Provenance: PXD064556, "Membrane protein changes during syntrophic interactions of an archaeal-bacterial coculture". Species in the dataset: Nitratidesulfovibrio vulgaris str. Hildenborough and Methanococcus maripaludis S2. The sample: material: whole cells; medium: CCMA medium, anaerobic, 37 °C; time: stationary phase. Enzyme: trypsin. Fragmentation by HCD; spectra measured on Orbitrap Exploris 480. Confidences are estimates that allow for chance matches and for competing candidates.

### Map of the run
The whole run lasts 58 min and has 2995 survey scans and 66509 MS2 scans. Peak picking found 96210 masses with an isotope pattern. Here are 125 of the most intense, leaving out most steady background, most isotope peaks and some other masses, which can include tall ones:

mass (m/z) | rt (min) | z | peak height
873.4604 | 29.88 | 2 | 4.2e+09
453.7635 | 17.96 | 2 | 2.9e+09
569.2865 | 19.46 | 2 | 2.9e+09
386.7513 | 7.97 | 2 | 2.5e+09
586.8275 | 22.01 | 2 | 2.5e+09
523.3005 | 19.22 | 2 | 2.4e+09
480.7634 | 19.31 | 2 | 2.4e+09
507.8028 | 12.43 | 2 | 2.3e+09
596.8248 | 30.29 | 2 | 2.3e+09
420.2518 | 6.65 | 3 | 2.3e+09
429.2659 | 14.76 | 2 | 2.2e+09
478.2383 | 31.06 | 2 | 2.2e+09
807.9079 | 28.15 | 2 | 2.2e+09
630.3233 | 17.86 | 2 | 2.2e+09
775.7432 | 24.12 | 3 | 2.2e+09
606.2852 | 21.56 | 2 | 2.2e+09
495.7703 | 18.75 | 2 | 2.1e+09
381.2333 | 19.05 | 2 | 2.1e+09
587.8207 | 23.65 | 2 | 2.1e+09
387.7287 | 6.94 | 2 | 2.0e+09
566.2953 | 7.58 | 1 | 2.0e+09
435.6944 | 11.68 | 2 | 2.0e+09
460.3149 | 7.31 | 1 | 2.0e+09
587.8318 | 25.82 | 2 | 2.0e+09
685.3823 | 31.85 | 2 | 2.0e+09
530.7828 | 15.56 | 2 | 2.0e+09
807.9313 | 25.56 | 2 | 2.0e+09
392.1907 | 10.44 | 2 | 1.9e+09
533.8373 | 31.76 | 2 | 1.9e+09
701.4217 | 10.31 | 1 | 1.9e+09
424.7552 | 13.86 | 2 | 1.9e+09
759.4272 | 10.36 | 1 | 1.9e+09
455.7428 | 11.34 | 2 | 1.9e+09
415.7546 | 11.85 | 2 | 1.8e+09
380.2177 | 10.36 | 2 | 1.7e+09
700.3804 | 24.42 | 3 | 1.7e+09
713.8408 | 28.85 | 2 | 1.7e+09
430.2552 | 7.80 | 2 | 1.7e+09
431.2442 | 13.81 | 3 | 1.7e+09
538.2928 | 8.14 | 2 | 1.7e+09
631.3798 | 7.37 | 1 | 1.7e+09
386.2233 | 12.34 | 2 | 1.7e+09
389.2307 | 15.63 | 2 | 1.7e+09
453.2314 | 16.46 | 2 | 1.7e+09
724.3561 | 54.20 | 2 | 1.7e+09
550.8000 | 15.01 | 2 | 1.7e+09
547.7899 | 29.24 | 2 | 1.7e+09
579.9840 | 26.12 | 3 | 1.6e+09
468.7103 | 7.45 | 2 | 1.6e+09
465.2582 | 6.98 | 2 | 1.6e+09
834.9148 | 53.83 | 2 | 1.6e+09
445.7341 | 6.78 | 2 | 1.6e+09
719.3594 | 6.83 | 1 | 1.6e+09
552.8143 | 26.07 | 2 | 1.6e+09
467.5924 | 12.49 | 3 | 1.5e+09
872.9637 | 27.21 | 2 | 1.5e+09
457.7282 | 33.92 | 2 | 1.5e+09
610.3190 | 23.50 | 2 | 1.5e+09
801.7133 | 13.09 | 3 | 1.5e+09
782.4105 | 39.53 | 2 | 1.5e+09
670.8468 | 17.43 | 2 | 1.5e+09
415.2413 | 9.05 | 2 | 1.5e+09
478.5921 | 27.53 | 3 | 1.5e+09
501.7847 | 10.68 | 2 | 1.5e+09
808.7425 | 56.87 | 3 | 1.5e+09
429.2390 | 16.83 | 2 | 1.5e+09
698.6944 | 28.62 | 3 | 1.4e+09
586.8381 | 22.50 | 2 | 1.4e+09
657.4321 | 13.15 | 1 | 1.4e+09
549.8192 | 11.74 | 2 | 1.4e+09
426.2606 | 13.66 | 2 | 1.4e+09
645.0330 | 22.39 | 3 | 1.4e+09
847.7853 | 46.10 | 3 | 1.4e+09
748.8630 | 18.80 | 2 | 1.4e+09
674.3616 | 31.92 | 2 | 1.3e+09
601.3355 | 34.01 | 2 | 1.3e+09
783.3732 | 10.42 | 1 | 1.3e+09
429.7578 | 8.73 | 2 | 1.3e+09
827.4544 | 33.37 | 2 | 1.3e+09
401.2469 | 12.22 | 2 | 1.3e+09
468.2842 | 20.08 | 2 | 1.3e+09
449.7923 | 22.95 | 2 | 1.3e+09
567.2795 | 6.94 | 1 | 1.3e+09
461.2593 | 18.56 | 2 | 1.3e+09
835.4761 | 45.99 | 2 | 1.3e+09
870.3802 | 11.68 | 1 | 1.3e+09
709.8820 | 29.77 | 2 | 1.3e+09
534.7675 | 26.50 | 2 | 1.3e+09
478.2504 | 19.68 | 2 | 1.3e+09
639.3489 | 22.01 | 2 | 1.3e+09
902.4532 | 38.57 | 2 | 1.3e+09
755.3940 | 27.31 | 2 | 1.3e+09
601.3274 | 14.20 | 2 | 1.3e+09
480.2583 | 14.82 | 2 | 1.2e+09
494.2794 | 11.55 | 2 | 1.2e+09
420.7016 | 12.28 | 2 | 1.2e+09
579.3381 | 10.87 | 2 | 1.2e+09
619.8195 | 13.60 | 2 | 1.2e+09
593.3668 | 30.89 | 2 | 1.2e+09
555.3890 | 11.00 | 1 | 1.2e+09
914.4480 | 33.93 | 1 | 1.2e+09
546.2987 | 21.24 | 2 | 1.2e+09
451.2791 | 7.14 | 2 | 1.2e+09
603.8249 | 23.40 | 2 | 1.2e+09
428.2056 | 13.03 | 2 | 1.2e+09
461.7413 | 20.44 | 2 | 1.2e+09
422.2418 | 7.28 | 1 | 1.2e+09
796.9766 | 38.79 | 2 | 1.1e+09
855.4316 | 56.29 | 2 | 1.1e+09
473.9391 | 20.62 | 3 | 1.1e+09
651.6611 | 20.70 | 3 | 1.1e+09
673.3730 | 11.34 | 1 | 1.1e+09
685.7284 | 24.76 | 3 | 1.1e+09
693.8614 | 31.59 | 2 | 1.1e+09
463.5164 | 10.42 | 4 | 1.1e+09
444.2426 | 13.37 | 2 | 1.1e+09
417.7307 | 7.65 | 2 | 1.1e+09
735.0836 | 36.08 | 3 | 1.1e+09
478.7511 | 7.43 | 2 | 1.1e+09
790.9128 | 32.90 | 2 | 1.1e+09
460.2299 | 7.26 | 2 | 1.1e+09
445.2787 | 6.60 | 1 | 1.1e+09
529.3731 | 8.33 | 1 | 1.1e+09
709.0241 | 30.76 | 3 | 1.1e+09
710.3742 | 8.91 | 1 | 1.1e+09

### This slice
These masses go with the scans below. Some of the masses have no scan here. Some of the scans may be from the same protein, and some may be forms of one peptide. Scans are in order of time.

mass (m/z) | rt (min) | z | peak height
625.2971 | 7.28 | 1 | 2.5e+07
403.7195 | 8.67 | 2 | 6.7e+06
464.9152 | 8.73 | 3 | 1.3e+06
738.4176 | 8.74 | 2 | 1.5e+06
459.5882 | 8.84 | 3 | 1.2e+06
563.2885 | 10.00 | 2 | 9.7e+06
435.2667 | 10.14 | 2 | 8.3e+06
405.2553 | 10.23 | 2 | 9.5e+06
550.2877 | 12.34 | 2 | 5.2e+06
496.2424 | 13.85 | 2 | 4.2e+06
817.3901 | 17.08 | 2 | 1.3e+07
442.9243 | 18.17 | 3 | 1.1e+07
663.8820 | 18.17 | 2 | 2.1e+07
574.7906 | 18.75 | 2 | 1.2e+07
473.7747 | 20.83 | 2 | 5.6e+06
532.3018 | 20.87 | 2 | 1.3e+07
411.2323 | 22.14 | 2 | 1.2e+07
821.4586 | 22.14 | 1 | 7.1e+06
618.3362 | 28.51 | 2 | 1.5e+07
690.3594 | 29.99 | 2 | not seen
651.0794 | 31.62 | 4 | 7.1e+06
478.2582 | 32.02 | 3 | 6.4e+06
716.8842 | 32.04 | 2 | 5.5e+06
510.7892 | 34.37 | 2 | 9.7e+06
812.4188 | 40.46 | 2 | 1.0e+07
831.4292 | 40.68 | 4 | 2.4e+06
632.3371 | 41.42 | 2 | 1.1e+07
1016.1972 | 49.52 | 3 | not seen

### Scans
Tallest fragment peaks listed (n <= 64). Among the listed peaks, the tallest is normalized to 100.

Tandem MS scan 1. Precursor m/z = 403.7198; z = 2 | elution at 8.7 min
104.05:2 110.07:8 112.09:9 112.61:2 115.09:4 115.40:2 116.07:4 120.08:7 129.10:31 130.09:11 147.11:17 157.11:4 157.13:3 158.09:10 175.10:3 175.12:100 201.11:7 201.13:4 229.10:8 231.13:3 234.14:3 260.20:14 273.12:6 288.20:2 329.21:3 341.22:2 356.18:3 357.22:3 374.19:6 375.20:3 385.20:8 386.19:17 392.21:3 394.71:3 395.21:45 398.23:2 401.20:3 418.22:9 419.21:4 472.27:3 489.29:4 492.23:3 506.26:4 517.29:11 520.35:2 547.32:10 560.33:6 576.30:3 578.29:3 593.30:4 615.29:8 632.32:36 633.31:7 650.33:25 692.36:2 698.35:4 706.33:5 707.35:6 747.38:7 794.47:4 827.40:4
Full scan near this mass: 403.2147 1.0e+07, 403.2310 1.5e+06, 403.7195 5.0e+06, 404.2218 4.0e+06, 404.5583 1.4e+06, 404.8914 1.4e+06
Sequence: RGGFVDR
Match confidence: 99%
Other possibilities: -
What each peak is: 112.09 (immonium R-NH3), 120.08 (immonium F), 157.11 (y1-H2O), 158.09 (y1-NH3), 175.12 (y1), 273.12 (y2-NH3), 394.71 (precursor-H2O^2+), 395.21 (precursor-NH3^2+), 401.20 (b4-NH3), 418.22 (b4), 489.29 (a5), 517.29 (b5), 593.30 (y5), 615.29 (b6-NH3), 632.32 (b6), 650.33 (y6)

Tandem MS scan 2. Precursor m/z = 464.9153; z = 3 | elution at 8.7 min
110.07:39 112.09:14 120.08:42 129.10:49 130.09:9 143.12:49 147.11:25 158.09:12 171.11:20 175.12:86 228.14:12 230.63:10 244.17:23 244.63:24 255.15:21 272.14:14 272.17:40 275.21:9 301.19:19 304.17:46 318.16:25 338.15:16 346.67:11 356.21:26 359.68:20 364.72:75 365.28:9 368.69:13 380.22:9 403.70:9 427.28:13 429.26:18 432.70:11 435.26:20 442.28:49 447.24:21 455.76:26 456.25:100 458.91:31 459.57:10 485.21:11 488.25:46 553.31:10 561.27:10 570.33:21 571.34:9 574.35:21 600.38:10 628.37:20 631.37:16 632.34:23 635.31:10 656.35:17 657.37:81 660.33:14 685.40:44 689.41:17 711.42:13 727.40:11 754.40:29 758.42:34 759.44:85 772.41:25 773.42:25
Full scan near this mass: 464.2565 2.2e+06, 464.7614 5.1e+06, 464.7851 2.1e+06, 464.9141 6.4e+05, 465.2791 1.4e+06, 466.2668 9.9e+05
Sequence: HRGHFTSQGIPR
Match confidence: 99%
Other possibilities: -
What each peak is: 110.07 (immonium H), 112.09 (immonium R-NH3), 120.08 (immonium F), 158.09 (y1-NH3), 175.12 (y1), 244.63 (b4^2+), 255.15 (y2-NH3), 272.17 (y2), 318.16 (b5^2+), 359.68 (b6-H2O^2+), 368.69 (b6^2+), 442.28 (y4), 458.91 (precursor-H2O^3+), 488.25 (b4), 553.31 (y5-NH3), 570.33 (y5), 635.31 (b5), 657.37 (y6), 758.42 (y7)

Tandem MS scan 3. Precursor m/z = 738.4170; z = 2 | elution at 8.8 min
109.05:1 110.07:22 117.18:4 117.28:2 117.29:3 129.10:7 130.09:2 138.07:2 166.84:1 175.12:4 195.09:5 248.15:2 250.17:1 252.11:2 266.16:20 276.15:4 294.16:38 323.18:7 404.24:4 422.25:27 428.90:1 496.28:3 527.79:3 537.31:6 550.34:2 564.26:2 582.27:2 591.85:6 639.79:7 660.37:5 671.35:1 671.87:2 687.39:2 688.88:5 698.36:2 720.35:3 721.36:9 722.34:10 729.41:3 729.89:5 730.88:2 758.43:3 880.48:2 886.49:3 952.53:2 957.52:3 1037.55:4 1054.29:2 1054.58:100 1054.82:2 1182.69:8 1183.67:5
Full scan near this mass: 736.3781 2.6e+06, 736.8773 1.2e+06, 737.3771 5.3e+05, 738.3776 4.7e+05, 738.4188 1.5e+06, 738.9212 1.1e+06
Sequence: VGHKPAQAHYLVR
Match confidence: 99%
Other possibilities: -
What each peak is: 110.07 (immonium H), 129.10 (a2), 175.12 (y1), 195.09 (internal-GH), 266.16 (a3), 276.15 (b3-H2O), 294.16 (b3), 323.18 (internal-GHK), 404.24 (b4-H2O), 422.25 (b4), 527.79 (y9^2+), 550.34 (y4), 591.85 (y10^2+), 660.37 (y11^2+), 687.39 (y5), 688.88 (y12^2+), 729.41 (precursor-H2O^2+), 729.89 (precursor-NH3^2+), 758.43 (y6), 886.49 (y7), 957.52 (y8), 1037.55 (y9-NH3), 1054.58 (y9), 1182.69 (y10)

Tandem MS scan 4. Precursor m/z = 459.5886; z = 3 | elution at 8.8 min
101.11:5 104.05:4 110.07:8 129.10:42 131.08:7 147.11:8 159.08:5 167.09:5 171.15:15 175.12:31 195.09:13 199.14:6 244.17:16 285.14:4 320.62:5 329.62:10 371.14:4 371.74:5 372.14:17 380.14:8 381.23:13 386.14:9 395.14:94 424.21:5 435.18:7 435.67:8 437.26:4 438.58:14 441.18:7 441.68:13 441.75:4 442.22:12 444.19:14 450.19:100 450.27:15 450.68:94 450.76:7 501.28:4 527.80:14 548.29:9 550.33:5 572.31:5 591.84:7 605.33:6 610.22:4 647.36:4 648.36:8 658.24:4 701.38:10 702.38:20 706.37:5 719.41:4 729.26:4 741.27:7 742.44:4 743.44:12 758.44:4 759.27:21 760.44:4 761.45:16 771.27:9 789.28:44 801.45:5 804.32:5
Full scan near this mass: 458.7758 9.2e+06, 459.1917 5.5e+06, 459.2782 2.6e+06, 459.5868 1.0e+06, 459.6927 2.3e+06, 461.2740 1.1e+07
Against scan 3, this peptide measures about 99.08 Da lighter. The peaks in common include scan 3's y1, y4, y6, y9^2+ and y10^2+. Moved by the same mass: scan 3's b3 to 195.09 (b2 here).
Sequence: GHKPAQAHYLVR
Match confidence: 60%
Other possibilities: -
What each peak is: 101.11 (immonium K), 110.07 (immonium H), 167.09 (a2), 175.12 (y1), 195.09 (b2), 527.80 (y9^2+), 550.33 (y4), 591.84 (y10^2+), 758.44 (y6)

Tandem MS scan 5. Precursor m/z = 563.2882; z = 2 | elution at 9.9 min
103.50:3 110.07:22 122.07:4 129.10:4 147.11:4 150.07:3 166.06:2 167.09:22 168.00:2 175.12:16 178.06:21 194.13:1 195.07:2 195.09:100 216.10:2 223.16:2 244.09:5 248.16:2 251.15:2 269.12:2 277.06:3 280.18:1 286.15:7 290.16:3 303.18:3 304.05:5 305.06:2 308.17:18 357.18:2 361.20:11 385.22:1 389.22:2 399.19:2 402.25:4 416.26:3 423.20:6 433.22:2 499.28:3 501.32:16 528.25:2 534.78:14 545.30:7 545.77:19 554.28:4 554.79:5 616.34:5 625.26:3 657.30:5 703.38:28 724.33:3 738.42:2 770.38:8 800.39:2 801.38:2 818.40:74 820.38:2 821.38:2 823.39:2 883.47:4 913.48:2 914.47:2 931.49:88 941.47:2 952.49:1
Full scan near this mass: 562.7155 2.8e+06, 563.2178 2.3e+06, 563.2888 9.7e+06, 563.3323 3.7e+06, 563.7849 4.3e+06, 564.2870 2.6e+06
Sequence: GHIDSDVVQR
Match confidence: 99%
Other possibilities: -
What each peak is: 110.07 (immonium H), 167.09 (a2), 175.12 (y1), 195.09 (b2), 223.16 (internal-HI-CO), 251.15 (internal-HI), 280.18 (a3), 286.15 (y2-NH3), 290.16 (b3-H2O), 303.18 (y2), 308.17 (b3), 385.22 (y3-NH3), 402.25 (y3), 423.20 (b4), 501.32 (y4), 534.78 (y9^2+), 554.28 (precursor-H2O^2+), 616.34 (y5), 625.26 (b6), 703.38 (y6), 724.33 (b7), 800.39 (y7-H2O), 801.38 (y7-NH3), 818.40 (y7), 913.48 (y8-H2O), 931.49 (y8)

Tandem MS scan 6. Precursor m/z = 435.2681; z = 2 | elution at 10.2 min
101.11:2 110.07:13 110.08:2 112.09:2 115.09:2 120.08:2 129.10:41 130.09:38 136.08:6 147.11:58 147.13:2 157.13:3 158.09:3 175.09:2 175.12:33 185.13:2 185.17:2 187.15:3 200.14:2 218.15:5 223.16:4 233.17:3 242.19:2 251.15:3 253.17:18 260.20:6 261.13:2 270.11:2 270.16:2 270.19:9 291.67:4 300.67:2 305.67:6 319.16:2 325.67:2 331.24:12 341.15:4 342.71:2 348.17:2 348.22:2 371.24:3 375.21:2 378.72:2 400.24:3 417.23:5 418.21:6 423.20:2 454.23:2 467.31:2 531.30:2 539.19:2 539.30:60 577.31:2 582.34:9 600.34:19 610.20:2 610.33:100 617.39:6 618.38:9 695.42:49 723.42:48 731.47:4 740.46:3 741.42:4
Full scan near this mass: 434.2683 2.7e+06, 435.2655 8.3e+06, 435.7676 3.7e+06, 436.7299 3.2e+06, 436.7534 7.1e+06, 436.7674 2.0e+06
Sequence: LRPGDAIK
Match confidence: 85%
Other possibilities: -
What each peak is: 101.11 (immonium K), 112.09 (immonium R-NH3), 129.10 (y1-H2O), 130.09 (y1-NH3), 147.11 (y1), 157.13 (internal-AI-CO), 185.13 (internal-AI), 242.19 (y2-H2O), 253.17 (b2-NH3), 260.20 (y2), 270.11 (internal-PGD), 270.19 (b2), 300.67 (y6^2+), 305.67 (b6^2+), 331.24 (y3), 341.15 (internal-PGDA), 378.72 (y7^2+), 454.23 (internal-PGDAI), 539.30 (b5), 582.34 (a6), 600.34 (y6), 610.33 (b6), 695.42 (a7), 723.42 (b7)

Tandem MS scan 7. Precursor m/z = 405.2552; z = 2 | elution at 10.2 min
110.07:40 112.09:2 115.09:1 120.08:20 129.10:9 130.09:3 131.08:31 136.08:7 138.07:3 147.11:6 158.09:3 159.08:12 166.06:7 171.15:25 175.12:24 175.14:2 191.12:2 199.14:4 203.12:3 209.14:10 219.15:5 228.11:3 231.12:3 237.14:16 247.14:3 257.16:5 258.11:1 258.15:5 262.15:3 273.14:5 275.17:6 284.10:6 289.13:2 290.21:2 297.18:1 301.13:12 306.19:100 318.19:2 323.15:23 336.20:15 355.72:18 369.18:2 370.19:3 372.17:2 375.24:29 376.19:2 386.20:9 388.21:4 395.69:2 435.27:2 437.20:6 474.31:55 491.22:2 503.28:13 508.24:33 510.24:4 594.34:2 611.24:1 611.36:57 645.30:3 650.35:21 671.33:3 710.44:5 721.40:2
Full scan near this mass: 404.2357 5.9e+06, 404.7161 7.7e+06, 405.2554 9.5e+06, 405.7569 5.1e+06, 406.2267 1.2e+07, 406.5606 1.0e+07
Sequence: VVHVLSR
Match confidence: 99%
Other possibilities: -
What each peak is: 110.07 (immonium H), 112.09 (immonium R-NH3), 158.09 (y1-NH3), 171.15 (a2), 175.12 (y1), 199.14 (b2), 209.14 (internal-VH-CO), 237.14 (internal-VH), 262.15 (y2), 297.18 (y5-H2O^2+), 306.19 (y5^2+), 336.20 (b3), 355.72 (y6^2+), 375.24 (y3), 435.27 (b4), 474.31 (y4), 594.34 (y5-NH3), 611.36 (y5), 710.44 (y6)

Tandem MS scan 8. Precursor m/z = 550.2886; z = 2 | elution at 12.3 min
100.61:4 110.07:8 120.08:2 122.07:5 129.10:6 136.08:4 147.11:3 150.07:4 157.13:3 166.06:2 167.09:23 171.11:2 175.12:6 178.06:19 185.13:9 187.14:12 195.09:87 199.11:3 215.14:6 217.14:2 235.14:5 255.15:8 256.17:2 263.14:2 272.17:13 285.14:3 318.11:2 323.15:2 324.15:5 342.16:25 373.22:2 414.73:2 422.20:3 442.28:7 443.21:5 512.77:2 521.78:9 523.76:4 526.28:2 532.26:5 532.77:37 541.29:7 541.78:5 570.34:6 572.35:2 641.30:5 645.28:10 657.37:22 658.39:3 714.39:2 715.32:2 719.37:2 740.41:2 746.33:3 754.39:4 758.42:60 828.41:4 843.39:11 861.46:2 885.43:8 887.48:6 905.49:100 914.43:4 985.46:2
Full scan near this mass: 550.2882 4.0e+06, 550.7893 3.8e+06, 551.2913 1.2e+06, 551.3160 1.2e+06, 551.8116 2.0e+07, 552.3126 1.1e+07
Against scan 2, this peptide measures about 293.16 Da lighter. Recurring here: that scan's y1, y2, y4, y5, y6 and y7. Moved by the same mass: scan 2's b4 to 195.09 (b2 here), b5 to 342.16 (b3 here).
Sequence: GHFTSQGIPR
Match confidence: 99%
Other possibilities: -
What each peak is: 110.07 (immonium H), 120.08 (immonium F), 167.09 (a2), 171.11 (internal-GI), 175.12 (y1), 195.09 (b2), 255.15 (y2-NH3), 272.17 (y2), 285.14 (internal-HF), 324.15 (b3-H2O), 342.16 (b3), 442.28 (y4), 443.21 (b4), 512.77 (y9-H2O^2+), 521.78 (y9^2+), 541.29 (precursor-H2O^2+), 570.34 (y5), 657.37 (y6), 715.32 (b7), 740.41 (y7-H2O), 758.42 (y7), 828.41 (b8), 887.48 (y8-H2O), 905.49 (y8)

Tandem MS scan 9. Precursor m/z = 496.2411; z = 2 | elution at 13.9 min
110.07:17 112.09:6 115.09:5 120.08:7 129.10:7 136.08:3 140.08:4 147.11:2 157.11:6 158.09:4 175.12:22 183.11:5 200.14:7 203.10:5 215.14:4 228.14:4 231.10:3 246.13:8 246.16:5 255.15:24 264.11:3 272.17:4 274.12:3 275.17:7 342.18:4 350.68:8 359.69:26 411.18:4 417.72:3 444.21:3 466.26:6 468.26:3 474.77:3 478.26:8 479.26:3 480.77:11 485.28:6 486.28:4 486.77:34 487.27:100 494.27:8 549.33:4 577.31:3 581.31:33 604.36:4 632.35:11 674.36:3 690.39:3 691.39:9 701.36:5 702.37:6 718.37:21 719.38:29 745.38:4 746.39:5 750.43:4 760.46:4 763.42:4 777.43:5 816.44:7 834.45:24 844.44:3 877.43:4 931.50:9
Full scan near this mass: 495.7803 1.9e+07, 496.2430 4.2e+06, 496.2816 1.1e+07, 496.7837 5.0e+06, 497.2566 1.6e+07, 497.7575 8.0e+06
Sequence: SWHSATFR
Match confidence: 99%
Other possibilities: -
What each peak is: 110.07 (immonium H), 112.09 (immonium R-NH3), 120.08 (immonium F), 157.11 (y1-H2O), 158.09 (y1-NH3), 175.12 (y1), 246.13 (a2), 274.12 (b2), 350.68 (y6-H2O^2+), 359.69 (y6^2+), 411.18 (b3), 444.21 (y7-NH3^2+), 494.27 (y4), 581.31 (y5), 718.37 (y6)
Another precursor seems to contribute: RGSLAFSPR, charge 2, m/z 495.78; its peaks: 272.17 (y2), 485.28 (b5), 577.31 (y5), 632.35 (b6), 690.39 (y6), 719.38 (b7), 777.43 (y7), 816.44 (b8), 834.45 (y8)

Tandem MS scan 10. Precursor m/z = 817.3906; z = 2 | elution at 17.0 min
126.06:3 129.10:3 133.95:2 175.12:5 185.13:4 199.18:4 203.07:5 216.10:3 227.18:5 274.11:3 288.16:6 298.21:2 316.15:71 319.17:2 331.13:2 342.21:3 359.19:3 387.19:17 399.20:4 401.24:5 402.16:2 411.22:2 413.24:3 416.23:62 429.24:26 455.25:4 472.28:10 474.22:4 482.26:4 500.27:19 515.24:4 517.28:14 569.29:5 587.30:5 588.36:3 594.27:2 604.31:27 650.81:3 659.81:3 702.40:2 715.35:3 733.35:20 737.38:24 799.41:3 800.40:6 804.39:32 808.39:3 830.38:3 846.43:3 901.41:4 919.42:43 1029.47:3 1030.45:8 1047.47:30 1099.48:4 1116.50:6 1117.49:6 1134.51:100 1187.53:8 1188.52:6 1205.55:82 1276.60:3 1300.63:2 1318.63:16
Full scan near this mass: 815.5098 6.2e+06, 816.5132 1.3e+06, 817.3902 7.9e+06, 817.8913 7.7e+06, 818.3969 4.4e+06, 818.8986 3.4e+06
Sequence: SDILASQDAESTPGSR
Match confidence: 99%
Other possibilities: -
What each peak is: 175.12 (y1), 185.13 (internal-LA), 199.18 (internal-IL-CO), 203.07 (b2), 216.10 (internal-SQ), 227.18 (internal-IL), 288.16 (a3), 298.21 (internal-ILA), 316.15 (b3), 319.17 (y3), 331.13 (internal-SQD), 399.20 (y4-NH3), 401.24 (a4), 402.16 (internal-ASQD), 411.22 (b4-H2O), 413.24 (internal-DILA), 416.23 (y4), 429.24 (b4), 472.28 (a5), 482.26 (b5-H2O), 500.27 (b5), 517.28 (y5), 569.29 (b6-H2O), 587.30 (b6), 594.27 (y12-H2O^2+), 604.31 (y6), 650.81 (y13-H2O^2+), 659.81 (y13^2+), 715.35 (y7-H2O), 733.35 (y7), 804.39 (y8), 808.39 (precursor-H2O^2+), 919.42 (y9), 1029.47 (y10-H2O), 1047.47 (y10), 1116.50 (y11-H2O), 1134.51 (y11), 1187.53 (y12-H2O), 1188.52 (y12-NH3), 1205.55 (y12), 1300.63 (y13-H2O), 1318.63 (y13)

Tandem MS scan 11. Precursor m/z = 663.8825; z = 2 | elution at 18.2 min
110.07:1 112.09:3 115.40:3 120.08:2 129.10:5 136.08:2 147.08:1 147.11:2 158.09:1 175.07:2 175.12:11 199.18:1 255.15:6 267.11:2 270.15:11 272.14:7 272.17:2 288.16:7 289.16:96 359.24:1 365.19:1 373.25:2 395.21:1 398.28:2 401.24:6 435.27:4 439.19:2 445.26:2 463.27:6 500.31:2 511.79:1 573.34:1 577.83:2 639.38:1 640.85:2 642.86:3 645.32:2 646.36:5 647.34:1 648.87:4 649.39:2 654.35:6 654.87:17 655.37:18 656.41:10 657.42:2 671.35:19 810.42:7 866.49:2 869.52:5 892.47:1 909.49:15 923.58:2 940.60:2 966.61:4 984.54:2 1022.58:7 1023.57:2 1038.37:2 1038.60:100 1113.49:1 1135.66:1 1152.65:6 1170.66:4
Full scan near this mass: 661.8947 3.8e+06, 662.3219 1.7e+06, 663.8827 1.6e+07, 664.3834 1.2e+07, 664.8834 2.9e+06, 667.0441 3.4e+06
Sequence: SSLIVRPGLDNR
Match confidence: 99%
Other possibilities: -
What each peak is: 112.09 (immonium R-NH3), 147.08 (a2), 158.09 (y1-NH3), 175.07 (b2), 175.12 (y1), 270.15 (b3-H2O), 272.14 (y2-NH3), 288.16 (b3), 289.16 (y2), 373.25 (a4), 401.24 (b4), 500.31 (b5), 511.79 (y9-NH3^2+), 639.38 (b6-NH3), 654.87 (precursor-H2O^2+), 655.37 (precursor-NH3^2+), 656.41 (b6), 671.35 (y6), 810.42 (y7-NH3), 909.49 (y8-NH3), 1022.58 (y9-NH3), 1038.60 (b10), 1135.66 (y10-NH3), 1152.65 (b11)

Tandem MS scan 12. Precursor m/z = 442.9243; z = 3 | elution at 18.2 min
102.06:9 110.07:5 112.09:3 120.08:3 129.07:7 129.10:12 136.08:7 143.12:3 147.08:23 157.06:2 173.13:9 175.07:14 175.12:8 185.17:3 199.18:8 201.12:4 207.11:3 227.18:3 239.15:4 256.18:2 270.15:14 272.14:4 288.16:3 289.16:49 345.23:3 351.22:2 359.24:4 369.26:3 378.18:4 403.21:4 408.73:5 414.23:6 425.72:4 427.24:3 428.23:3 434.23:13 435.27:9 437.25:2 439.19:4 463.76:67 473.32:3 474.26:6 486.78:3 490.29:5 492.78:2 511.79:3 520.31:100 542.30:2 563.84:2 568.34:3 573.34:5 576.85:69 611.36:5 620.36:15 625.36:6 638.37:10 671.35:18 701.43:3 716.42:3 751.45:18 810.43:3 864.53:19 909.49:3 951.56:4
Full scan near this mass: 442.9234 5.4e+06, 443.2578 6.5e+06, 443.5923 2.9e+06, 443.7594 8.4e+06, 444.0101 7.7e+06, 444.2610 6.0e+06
The same neutral mass as scan 11, at another charge and at about the same time. Recurring here: scan 11's b2, b3, y1, y2 and y6.
Sequence: SSLIVRPGLDNR
Match confidence: 99%
Other possibilities: -
What each peak is: 112.09 (immonium R-NH3), 147.08 (a2), 157.06 (b2-H2O), 173.13 (internal-SL-CO), 175.07 (b2), 175.12 (y1), 199.18 (internal-LI-CO), 201.12 (internal-SL), 227.18 (internal-LI), 256.18 (internal-VR), 270.15 (b3-H2O), 272.14 (y2-NH3), 288.16 (b3), 289.16 (y2), 369.26 (internal-IVR), 414.23 (y7^2+), 437.25 (precursor-NH3^3+), 463.76 (y8^2+), 511.79 (y9-NH3^2+), 520.31 (y9^2+), 568.34 (y10-NH3^2+), 576.85 (y10^2+), 611.36 (y11-H2O^2+), 620.36 (y11^2+), 671.35 (y6), 810.43 (y7-NH3), 909.49 (y8-NH3)

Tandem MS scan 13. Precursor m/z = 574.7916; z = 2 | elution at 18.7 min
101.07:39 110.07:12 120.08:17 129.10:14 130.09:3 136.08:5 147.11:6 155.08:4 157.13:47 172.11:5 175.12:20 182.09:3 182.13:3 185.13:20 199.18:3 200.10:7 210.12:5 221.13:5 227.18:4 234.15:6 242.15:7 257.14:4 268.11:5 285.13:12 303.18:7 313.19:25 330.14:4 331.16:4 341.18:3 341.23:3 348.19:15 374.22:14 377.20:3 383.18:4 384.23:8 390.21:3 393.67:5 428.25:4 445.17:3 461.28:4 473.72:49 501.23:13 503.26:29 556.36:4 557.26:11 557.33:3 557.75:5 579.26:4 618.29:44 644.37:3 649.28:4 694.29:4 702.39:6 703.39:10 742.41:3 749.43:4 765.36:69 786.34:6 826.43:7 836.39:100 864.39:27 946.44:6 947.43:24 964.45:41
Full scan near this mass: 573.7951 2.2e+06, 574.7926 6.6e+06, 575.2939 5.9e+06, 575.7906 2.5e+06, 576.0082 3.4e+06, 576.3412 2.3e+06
Sequence: ALQAFDEAQR
Match confidence: 99%
Other possibilities: -
What each peak is: 101.07 (immonium Q), 120.08 (immonium F), 157.13 (a2), 172.11 (internal-QA-CO), 175.12 (y1), 185.13 (b2), 200.10 (internal-QA), 242.15 (internal-LQ), 303.18 (y2), 313.19 (b3), 374.22 (y3), 383.18 (y6^2+), 384.23 (b4), 473.72 (y8-H2O^2+), 503.26 (y4), 618.29 (y5), 765.36 (y6), 836.39 (y7), 946.44 (y8-H2O), 947.43 (y8-NH3), 964.45 (y8)

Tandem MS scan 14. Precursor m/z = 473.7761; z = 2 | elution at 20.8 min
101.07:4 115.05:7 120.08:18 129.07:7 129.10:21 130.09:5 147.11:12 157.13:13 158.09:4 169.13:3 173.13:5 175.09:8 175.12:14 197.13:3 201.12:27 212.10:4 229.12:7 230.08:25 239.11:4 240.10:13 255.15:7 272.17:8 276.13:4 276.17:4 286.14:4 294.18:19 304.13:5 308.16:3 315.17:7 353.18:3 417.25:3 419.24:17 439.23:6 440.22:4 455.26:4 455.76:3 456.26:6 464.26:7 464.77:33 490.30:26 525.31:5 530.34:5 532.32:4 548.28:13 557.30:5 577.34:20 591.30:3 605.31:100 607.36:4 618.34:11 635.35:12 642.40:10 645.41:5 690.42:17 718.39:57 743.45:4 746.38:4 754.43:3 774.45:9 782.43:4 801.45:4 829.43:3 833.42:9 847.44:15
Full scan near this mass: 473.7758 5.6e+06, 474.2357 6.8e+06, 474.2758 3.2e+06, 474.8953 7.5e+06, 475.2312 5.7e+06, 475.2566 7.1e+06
Sequence: QQLSPVFK
Match confidence: 99%
Other possibilities: -
What each peak is: 101.07 (a1), 120.08 (immonium F), 129.10 (y1-H2O), 130.09 (y1-NH3), 147.11 (y1), 239.11 (b2-H2O), 240.10 (b2-NH3), 276.17 (y2-H2O), 294.18 (y2), 353.18 (b3-NH3), 439.23 (b4-H2O), 440.22 (b4-NH3), 464.77 (precursor-H2O^2+), 490.30 (y4), 577.34 (y5), 635.35 (b6-H2O), 690.42 (y6), 782.43 (b7-H2O), 801.45 (y7-NH3)
Another precursor seems to contribute: GGDLGEFPR, charge 2, m/z 474.23; its peaks: 115.05 (b2), 175.12 (y1), 230.08 (b3), 272.17 (y2), 419.24 (y3), 548.28 (y4), 605.31 (y5), 718.39 (y6), 833.42 (y7)

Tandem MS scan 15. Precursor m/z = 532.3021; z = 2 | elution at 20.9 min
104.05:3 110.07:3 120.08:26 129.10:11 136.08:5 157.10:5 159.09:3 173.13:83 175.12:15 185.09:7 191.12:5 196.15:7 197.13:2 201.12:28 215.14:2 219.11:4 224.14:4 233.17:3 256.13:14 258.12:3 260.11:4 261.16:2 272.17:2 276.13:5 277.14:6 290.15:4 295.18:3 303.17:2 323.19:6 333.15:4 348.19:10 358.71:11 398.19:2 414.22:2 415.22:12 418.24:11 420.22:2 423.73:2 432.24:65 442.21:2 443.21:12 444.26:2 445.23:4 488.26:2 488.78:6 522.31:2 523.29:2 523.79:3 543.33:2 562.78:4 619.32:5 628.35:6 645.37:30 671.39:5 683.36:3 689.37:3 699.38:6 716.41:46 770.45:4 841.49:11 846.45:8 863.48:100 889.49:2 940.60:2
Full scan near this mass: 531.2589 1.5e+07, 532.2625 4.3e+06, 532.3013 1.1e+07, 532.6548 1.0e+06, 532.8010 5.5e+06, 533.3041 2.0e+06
Sequence: SIFANLKDR
Match confidence: 99%
Other possibilities: -
What each peak is: 120.08 (immonium F), 173.13 (a2), 175.12 (y1), 191.12 (internal-FA-CO), 201.12 (b2), 219.11 (internal-FA), 233.17 (internal-IF-CO), 261.16 (internal-IF), 290.15 (y2), 323.19 (y5^2+), 333.15 (internal-FAN), 348.19 (b3), 358.71 (y6^2+), 418.24 (y3), 423.73 (y7-NH3^2+), 432.24 (y7^2+), 488.78 (y8^2+), 523.29 (precursor-H2O^2+), 523.79 (precursor-NH3^2+), 628.35 (b6-H2O), 645.37 (y5), 699.38 (y6-NH3), 716.41 (y6), 846.45 (y7-NH3), 863.48 (y7), 889.49 (b8)

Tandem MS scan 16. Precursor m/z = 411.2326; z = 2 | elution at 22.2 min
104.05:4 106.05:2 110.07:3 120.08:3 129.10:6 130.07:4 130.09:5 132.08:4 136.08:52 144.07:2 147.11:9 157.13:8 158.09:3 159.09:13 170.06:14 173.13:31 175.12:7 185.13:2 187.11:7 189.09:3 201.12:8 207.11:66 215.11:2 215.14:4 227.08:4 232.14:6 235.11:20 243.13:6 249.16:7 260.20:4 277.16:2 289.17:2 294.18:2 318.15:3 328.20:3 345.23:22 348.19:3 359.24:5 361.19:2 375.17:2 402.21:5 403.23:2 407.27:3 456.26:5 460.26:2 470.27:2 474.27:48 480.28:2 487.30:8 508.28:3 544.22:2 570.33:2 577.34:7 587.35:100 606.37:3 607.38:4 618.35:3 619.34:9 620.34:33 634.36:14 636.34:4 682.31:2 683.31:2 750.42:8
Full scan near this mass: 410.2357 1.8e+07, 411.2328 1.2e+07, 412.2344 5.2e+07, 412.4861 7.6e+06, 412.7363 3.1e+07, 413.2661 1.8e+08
Sequence: AYLELGR
Match confidence: 98%
Other possibilities: -
What each peak is: 136.08 (immonium Y), 158.09 (y1-NH3), 175.12 (y1), 207.11 (a2), 215.11 (y2-NH3), 215.14 (internal-LE-CO), 232.14 (y2), 235.11 (b2), 243.13 (internal-LE), 249.16 (internal-YL-CO), 277.16 (internal-YL), 294.18 (y5^2+), 328.20 (y3-NH3), 345.23 (y3), 348.19 (b3), 456.26 (y4-H2O), 474.27 (y4), 570.33 (y5-NH3), 587.35 (y5), 750.42 (y6)

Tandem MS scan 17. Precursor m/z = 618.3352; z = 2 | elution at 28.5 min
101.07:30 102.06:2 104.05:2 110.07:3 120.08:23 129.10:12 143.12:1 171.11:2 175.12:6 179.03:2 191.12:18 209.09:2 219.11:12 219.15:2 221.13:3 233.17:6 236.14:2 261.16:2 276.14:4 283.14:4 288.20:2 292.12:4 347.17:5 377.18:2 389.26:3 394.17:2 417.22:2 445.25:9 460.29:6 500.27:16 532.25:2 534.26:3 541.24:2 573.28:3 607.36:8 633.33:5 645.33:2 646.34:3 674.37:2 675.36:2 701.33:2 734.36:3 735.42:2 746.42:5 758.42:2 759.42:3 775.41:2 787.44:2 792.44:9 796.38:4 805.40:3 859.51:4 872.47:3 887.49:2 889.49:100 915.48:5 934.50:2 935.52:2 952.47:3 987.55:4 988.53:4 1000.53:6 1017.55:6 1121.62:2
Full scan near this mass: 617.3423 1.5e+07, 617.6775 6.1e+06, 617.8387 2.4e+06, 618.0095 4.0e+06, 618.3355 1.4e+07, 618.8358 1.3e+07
Sequence: AFQPGQFATLR
Match confidence: 99%
Other possibilities: -
What each peak is: 101.07 (immonium Q), 120.08 (immonium F), 175.12 (y1), 191.12 (a2), 219.11 (b2), 276.14 (internal-FQ), 283.14 (internal-QPG), 288.20 (y2), 347.17 (b3), 389.26 (y3), 445.25 (y8^2+), 460.29 (y4), 500.27 (y9-H2O^2+), 607.36 (y5), 735.42 (y6), 775.41 (y7-NH3), 792.44 (y7), 872.47 (y8-NH3), 889.49 (y8), 1000.53 (y9-NH3), 1017.55 (y9)

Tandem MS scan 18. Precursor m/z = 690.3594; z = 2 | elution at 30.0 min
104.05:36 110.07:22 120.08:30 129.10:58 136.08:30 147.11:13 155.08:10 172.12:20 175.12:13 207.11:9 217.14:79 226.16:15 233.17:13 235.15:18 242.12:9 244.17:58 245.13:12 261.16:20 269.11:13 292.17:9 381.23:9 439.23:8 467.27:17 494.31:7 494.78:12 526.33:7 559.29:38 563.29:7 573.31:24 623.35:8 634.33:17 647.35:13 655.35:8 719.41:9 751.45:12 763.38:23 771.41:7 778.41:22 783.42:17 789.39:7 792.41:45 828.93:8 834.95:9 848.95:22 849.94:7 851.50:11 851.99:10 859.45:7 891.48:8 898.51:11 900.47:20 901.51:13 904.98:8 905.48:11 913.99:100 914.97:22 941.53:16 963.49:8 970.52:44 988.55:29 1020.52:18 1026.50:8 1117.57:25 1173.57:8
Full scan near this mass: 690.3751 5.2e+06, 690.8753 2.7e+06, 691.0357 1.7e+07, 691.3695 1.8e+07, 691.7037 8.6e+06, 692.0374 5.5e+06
Sequence: VYPGSIEAWTTR
Match confidence: 99%
Other possibilities: -
What each peak is: 136.08 (immonium Y), 175.12 (y1), 235.15 (a2), 245.13 (b2-H2O), 559.29 (y10^2+), 563.29 (y4), 634.33 (y5), 763.38 (y6), 963.49 (y8), 1020.52 (y9), 1117.57 (y10)
Another precursor seems to contribute: MLGIDRGPEGFFKELHPK, charge 3, m/z 691.04; its peaks: 147.11 (y1), 244.17 (y2), 381.23 (y3), 623.35 (y5), 751.45 (y6), 1026.50 (b10), 1173.57 (b11)

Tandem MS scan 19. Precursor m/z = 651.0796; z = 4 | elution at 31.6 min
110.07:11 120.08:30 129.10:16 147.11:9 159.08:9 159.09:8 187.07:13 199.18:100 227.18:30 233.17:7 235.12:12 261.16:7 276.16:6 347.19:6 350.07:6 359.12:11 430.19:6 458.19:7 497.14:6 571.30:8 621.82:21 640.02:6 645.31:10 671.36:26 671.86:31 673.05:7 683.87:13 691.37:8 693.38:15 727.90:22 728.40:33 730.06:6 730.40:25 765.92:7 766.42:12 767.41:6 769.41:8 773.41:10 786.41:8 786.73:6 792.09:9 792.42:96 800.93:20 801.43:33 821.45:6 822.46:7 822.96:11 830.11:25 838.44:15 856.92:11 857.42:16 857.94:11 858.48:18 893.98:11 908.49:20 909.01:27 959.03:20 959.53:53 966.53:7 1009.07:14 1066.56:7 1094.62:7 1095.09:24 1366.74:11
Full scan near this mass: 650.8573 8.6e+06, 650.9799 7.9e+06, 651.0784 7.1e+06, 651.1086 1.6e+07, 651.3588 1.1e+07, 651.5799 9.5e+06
Sequence: ILDDDGWSVPHPFTLSGAPHQGVR
Match confidence: 90%
Other possibilities: -
What each peak is: 110.07 (immonium H), 120.08 (immonium F), 159.09 (immonium W), 199.18 (a2), 227.18 (b2), 347.19 (y6^2+), 683.87 (y13^2+), 693.38 (y6), 792.42 (y15-NH3^2+), 800.93 (y15^2+), 801.43 (y15^2+ isotope), 821.45 (y8), 893.98 (y17^2+), 908.49 (y9), 1366.74 (y13)

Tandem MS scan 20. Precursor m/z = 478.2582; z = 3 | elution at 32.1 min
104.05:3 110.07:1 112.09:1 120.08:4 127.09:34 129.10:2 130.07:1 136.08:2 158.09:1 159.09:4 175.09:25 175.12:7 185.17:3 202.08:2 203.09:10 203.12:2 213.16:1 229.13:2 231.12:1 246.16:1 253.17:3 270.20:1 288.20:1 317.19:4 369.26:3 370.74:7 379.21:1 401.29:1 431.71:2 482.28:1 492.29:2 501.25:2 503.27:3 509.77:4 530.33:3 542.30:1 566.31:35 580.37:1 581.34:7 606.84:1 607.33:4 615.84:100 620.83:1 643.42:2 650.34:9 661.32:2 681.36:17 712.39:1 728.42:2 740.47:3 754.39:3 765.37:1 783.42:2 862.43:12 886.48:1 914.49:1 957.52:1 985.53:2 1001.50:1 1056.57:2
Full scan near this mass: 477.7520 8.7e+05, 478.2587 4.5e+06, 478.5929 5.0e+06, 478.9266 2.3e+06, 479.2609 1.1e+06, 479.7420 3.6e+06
Sequence: AMVLRPDFWAAR
Match confidence: 99%
Other possibilities: -
What each peak is: 104.05 (immonium M), 112.09 (immonium R-NH3), 120.08 (immonium F), 158.09 (y1-NH3), 159.09 (immonium W), 175.09 (a2), 175.12 (y1), 185.17 (internal-VL-CO), 203.09 (b2), 203.12 (internal-MV-CO), 213.16 (internal-VL), 229.13 (y2-NH3), 231.12 (internal-MV), 246.16 (y2), 270.20 (internal-LR), 317.19 (y3), 369.26 (internal-VLR), 431.71 (y7^2+), 482.28 (internal-LRPD), 501.25 (y8-NH3^2+), 503.27 (y4), 509.77 (y8^2+), 566.31 (y9^2+), 606.84 (y10-H2O^2+), 607.33 (y10-NH3^2+), 615.84 (y10^2+), 650.34 (y5), 681.36 (y11^2+), 765.37 (y6), 783.42 (b7), 862.43 (y7), 1001.50 (y8-NH3)
Another precursor seems to contribute: ESPLELLR, charge 2, m/z 478.78; its peaks: 288.20 (y2), 401.29 (y3), 530.33 (y4), 643.42 (y5), 740.47 (y6)

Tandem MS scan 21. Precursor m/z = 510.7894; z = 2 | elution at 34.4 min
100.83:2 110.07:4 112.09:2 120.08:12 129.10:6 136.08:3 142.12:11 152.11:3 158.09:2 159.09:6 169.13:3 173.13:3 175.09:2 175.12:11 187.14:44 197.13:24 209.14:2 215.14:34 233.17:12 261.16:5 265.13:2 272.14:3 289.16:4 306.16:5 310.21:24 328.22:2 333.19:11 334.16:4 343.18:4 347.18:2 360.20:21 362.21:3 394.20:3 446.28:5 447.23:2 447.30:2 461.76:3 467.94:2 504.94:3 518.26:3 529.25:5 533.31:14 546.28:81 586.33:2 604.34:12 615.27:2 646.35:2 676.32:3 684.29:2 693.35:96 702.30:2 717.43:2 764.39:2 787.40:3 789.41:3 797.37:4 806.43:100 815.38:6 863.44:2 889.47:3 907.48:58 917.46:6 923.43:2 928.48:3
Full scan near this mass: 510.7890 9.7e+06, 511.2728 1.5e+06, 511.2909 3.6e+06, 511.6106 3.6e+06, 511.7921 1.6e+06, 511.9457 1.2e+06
Sequence: ITLFWANR
Match confidence: 99%
Other possibilities: -
What each peak is: 112.09 (immonium R-NH3), 120.08 (immonium F), 158.09 (y1-NH3), 159.09 (immonium W), 175.12 (y1), 187.14 (a2), 197.13 (b2-H2O), 215.14 (b2), 233.17 (internal-LF-CO), 261.16 (internal-LF), 265.13 (y4-NH3^2+), 272.14 (y2-NH3), 289.16 (y2), 306.16 (internal-FW-CO), 310.21 (b3-H2O), 328.22 (b3), 334.16 (internal-FW), 343.18 (y3-NH3), 347.18 (y5^2+), 360.20 (y3), 362.21 (internal-TLF), 529.25 (y4-NH3), 546.28 (y4), 676.32 (y5-NH3), 693.35 (y5), 789.41 (y6-NH3), 806.43 (y6), 889.47 (y7-H2O), 907.48 (y7)
Another precursor seems to contribute: GWFHSSLLASIGTR, charge 3, m/z 511.28; its peaks: 333.19 (y3), 446.28 (y4), 533.31 (y5), 604.34 (y6), 615.27 (b5), 702.30 (b6), 717.43 (y7), 815.38 (b7), 928.48 (b8)

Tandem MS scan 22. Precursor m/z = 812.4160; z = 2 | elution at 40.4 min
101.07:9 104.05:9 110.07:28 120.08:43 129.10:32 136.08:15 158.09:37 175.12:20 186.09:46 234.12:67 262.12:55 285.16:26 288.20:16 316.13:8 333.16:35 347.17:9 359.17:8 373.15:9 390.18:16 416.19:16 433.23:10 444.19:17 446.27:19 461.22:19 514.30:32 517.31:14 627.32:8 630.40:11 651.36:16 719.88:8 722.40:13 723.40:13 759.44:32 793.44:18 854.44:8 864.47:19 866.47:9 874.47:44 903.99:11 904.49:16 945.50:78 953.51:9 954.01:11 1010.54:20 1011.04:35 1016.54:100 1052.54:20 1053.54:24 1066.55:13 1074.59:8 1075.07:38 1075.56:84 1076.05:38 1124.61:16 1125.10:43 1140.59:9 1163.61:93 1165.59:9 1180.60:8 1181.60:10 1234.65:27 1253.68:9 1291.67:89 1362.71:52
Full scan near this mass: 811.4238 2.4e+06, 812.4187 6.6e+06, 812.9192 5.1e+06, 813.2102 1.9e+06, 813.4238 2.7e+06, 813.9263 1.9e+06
Sequence: NFAGAFAADELAGLTR
Match confidence: 99%
Other possibilities: -
What each peak is: 120.08 (immonium F), 158.09 (y1-NH3), 175.12 (y1), 234.12 (a2), 262.12 (b2), 316.13 (b3-NH3), 333.16 (b3), 347.17 (internal-FAGA), 390.18 (b4), 444.19 (b5-NH3), 446.27 (y4), 461.22 (b5), 517.31 (y5), 630.40 (y6), 759.44 (y7), 874.47 (y8), 945.50 (y9), 1016.54 (y10), 1163.61 (y11), 1234.65 (y12), 1291.67 (y13), 1362.71 (y14)

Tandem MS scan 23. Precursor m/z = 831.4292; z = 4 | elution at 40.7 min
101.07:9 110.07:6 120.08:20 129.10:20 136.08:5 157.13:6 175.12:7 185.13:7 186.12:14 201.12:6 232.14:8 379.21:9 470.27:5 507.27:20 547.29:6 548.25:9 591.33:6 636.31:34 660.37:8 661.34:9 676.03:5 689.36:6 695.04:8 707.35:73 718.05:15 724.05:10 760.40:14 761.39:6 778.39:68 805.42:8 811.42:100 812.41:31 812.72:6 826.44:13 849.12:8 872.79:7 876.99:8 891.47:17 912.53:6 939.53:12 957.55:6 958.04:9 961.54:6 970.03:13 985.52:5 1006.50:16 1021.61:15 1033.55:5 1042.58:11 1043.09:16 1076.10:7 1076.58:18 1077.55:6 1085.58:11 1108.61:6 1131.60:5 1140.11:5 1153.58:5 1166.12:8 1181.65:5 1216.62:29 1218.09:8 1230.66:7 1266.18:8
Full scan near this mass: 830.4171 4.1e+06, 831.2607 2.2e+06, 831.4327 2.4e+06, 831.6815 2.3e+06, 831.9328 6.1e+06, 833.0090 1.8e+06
Sequence: LGAERDAIILELAHLHADSGSFDLAAEQFGR
Match confidence: 99%
Other possibilities: -
What each peak is: 101.07 (immonium Q), 110.07 (immonium H), 120.08 (immonium F), 157.13 (internal-AI-CO), 175.12 (y1), 185.13 (internal-AI), 232.14 (y2), 379.21 (y3), 470.27 (b9^2+), 507.27 (y4), 591.33 (b11^2+), 636.31 (y5), 676.03 (b19^3+), 695.04 (b20^3+), 707.35 (y6), 724.05 (b21^3+), 778.39 (y7), 811.42 (b23^3+), 826.44 (b8), 849.12 (b24^3+), 872.79 (b25^3+), 876.99 (b16^2+), 891.47 (y8), 939.53 (b9), 970.03 (b18^2+), 1006.50 (y9), 1076.58 (b21-H2O^2+), 1085.58 (b21^2+), 1153.58 (y10), 1216.62 (b23^2+)

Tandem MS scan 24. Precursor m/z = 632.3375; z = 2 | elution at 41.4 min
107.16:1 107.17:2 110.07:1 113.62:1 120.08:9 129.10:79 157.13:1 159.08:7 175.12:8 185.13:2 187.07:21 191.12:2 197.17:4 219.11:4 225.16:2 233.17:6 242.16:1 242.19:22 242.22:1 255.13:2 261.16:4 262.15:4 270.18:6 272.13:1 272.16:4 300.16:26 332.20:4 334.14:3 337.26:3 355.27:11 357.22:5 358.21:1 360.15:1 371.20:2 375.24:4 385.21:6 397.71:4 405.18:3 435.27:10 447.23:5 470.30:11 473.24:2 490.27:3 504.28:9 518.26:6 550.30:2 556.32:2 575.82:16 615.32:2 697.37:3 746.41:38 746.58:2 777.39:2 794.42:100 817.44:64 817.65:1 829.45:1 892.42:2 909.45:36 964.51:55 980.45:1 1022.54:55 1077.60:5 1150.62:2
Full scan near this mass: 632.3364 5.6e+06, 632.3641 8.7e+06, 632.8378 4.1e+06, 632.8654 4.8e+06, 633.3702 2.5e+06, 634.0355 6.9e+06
Sequence: DALFAIEELSR
Match confidence: 99%
Other possibilities: -
What each peak is: 120.08 (immonium F), 159.08 (a2), 175.12 (y1), 187.07 (b2), 262.15 (y2), 272.16 (a3), 300.16 (b3), 332.20 (internal-ALF), 358.21 (y3-NH3), 375.24 (y3), 447.23 (b4), 490.27 (a5), 504.28 (y4), 518.26 (b5), 746.41 (y6), 817.44 (y7), 964.51 (y8), 1077.60 (y9)
Another precursor seems to contribute: LKIDPFDLFR, charge 2, m/z 632.37; its peaks: 242.19 (b2), 355.27 (b3), 435.27 (y3), 470.30 (b4), 550.30 (y4), 697.37 (y5), 794.42 (y6), 829.45 (b7), 909.45 (y7), 1022.54 (y8)

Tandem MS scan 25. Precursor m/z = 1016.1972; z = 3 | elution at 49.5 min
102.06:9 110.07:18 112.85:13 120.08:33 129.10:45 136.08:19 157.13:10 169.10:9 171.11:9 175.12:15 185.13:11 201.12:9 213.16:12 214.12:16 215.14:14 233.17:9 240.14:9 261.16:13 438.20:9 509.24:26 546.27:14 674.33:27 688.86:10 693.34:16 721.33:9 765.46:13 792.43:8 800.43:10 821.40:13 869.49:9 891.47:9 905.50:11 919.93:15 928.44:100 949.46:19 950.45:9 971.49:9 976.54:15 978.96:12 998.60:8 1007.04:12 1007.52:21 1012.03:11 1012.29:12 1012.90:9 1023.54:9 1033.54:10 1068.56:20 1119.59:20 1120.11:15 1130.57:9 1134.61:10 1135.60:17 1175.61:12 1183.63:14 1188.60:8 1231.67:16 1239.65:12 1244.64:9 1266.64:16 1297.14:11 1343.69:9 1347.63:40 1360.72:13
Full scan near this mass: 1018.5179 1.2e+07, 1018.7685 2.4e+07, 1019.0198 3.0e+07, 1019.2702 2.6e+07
Sequence: FLVFDGILAITPPENAPDSVQQFEQNR as its M+1 isotope
Match confidence: 90%
Other possibilities: -
What each peak is: 102.06 (immonium E), 120.08 (immonium F), 175.12 (y1), 233.17 (a2), 261.16 (b2), 438.20 (internal-PPEN), 509.24 (internal-PPENA), 546.27 (y4), 674.33 (y11^2+), 693.34 (y5), 792.43 (b7), 821.40 (y6), 905.50 (b8), 919.93 (y16-NH3^2+), 928.44 (y16^2+), 949.46 (y7), 976.54 (b9), 978.96 (y17^2+), 1175.61 (y21-NH3^2+), 1343.69 (y24^2+), 1347.63 (y11)

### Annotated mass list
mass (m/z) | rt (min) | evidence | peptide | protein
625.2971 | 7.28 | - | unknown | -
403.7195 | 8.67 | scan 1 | RGGFVDR | Uncharacterized protein (Q72BI6)
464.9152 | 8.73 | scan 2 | HRGHFTSQGIPR | Oxidoreductase, FAD/NAD-binding family (Q729J0)
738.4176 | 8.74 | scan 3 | VGHKPAQAHYLVR | Uncharacterized protein (Q72BI6)
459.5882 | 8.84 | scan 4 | GHKPAQAHYLVR (uncertain) | Uncharacterized protein (Q72BI6), if the peptide is right
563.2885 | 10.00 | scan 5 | GHIDSDVVQR | Oxidoreductase, FAD/NAD-binding family (Q729J0)
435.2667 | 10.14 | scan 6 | LRPGDAIK | Oxidoreductase, FAD/NAD-binding family (Q729J0)
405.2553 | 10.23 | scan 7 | VVHVLSR | Oxidoreductase, FAD/NAD-binding family (Q729J0)
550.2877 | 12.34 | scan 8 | GHFTSQGIPR | Oxidoreductase, FAD/NAD-binding family (Q729J0)
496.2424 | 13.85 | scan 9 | SWHSATFR | Uncharacterized protein (Q72BI6)
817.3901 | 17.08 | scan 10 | SDILASQDAESTPGSR | Uncharacterized protein (Q72BI6)
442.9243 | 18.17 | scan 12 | SSLIVRPGLDNR | Uncharacterized protein (Q72BI6)
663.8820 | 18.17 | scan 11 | SSLIVRPGLDNR | Uncharacterized protein (Q72BI6)
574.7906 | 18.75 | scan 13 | ALQAFDEAQR | Uncharacterized protein (Q72BI6)
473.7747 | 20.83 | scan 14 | QQLSPVFK | Uncharacterized protein (Q72BI6)
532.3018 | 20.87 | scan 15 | SIFANLKDR | Uncharacterized protein (Q72BI6)
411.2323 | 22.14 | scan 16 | AYLELGR | Uncharacterized protein (Q72BI6)
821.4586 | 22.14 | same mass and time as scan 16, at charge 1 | AYLELGR | Uncharacterized protein (Q72BI6)
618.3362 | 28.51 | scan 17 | AFQPGQFATLR | Oxidoreductase, FAD/NAD-binding family (Q729J0)
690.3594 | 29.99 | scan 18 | VYPGSIEAWTTR | Uncharacterized protein (Q72BI6)
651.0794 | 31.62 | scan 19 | ILDDDGWSVPHPFTLSGAPHQGVR | Oxidoreductase, FAD/NAD-binding family (Q729J0)
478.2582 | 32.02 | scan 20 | AMVLRPDFWAAR | Uncharacterized protein (Q72BI6)
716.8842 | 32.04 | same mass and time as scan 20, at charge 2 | AMVLRPDFWAAR | Uncharacterized protein (Q72BI6)
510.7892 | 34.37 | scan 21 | ITLFWANR | Oxidoreductase, FAD/NAD-binding family (Q729J0)
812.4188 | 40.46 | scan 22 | NFAGAFAADELAGLTR | Oxidoreductase, FAD/NAD-binding family (Q729J0)
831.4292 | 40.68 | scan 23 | LGAERDAIILELAHLHADSGSFDLAAEQFGR | Uncharacterized protein (Q72BI6)
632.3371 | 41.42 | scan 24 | DALFAIEELSR | Uncharacterized protein (Q72BI6)
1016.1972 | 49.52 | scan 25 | FLVFDGILAITPPENAPDSVQQFEQNR as its M+1 isotope | Uncharacterized protein (Q72BI6)

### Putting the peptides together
- Scans 1, 3, 9, 10, 11, 12, 13, 14, 15, 16, 18, 20, 23, 24 and 25: 14 peptides of Uncharacterized protein (DVU_1650, Q72BI6, Nitratidesulfovibrio vulgaris). These scans cover residues 2-10, 19-45, 78-89, 94-100, 104-164, 188-199, 229-255, 296-307, 318-325 and 362-369 of its 374 residues. Scan 4 may belong here too.
- Scans 2, 5, 6, 7, 8, 17, 19, 21 and 22: 9 peptides of Oxidoreductase, FAD/NAD-binding family (DVU_2360, Q729J0, Nitratidesulfovibrio vulgaris). These scans cover residues 56-90, 95-114, 160-183, 189-195 and 215-224 of its 268 residues.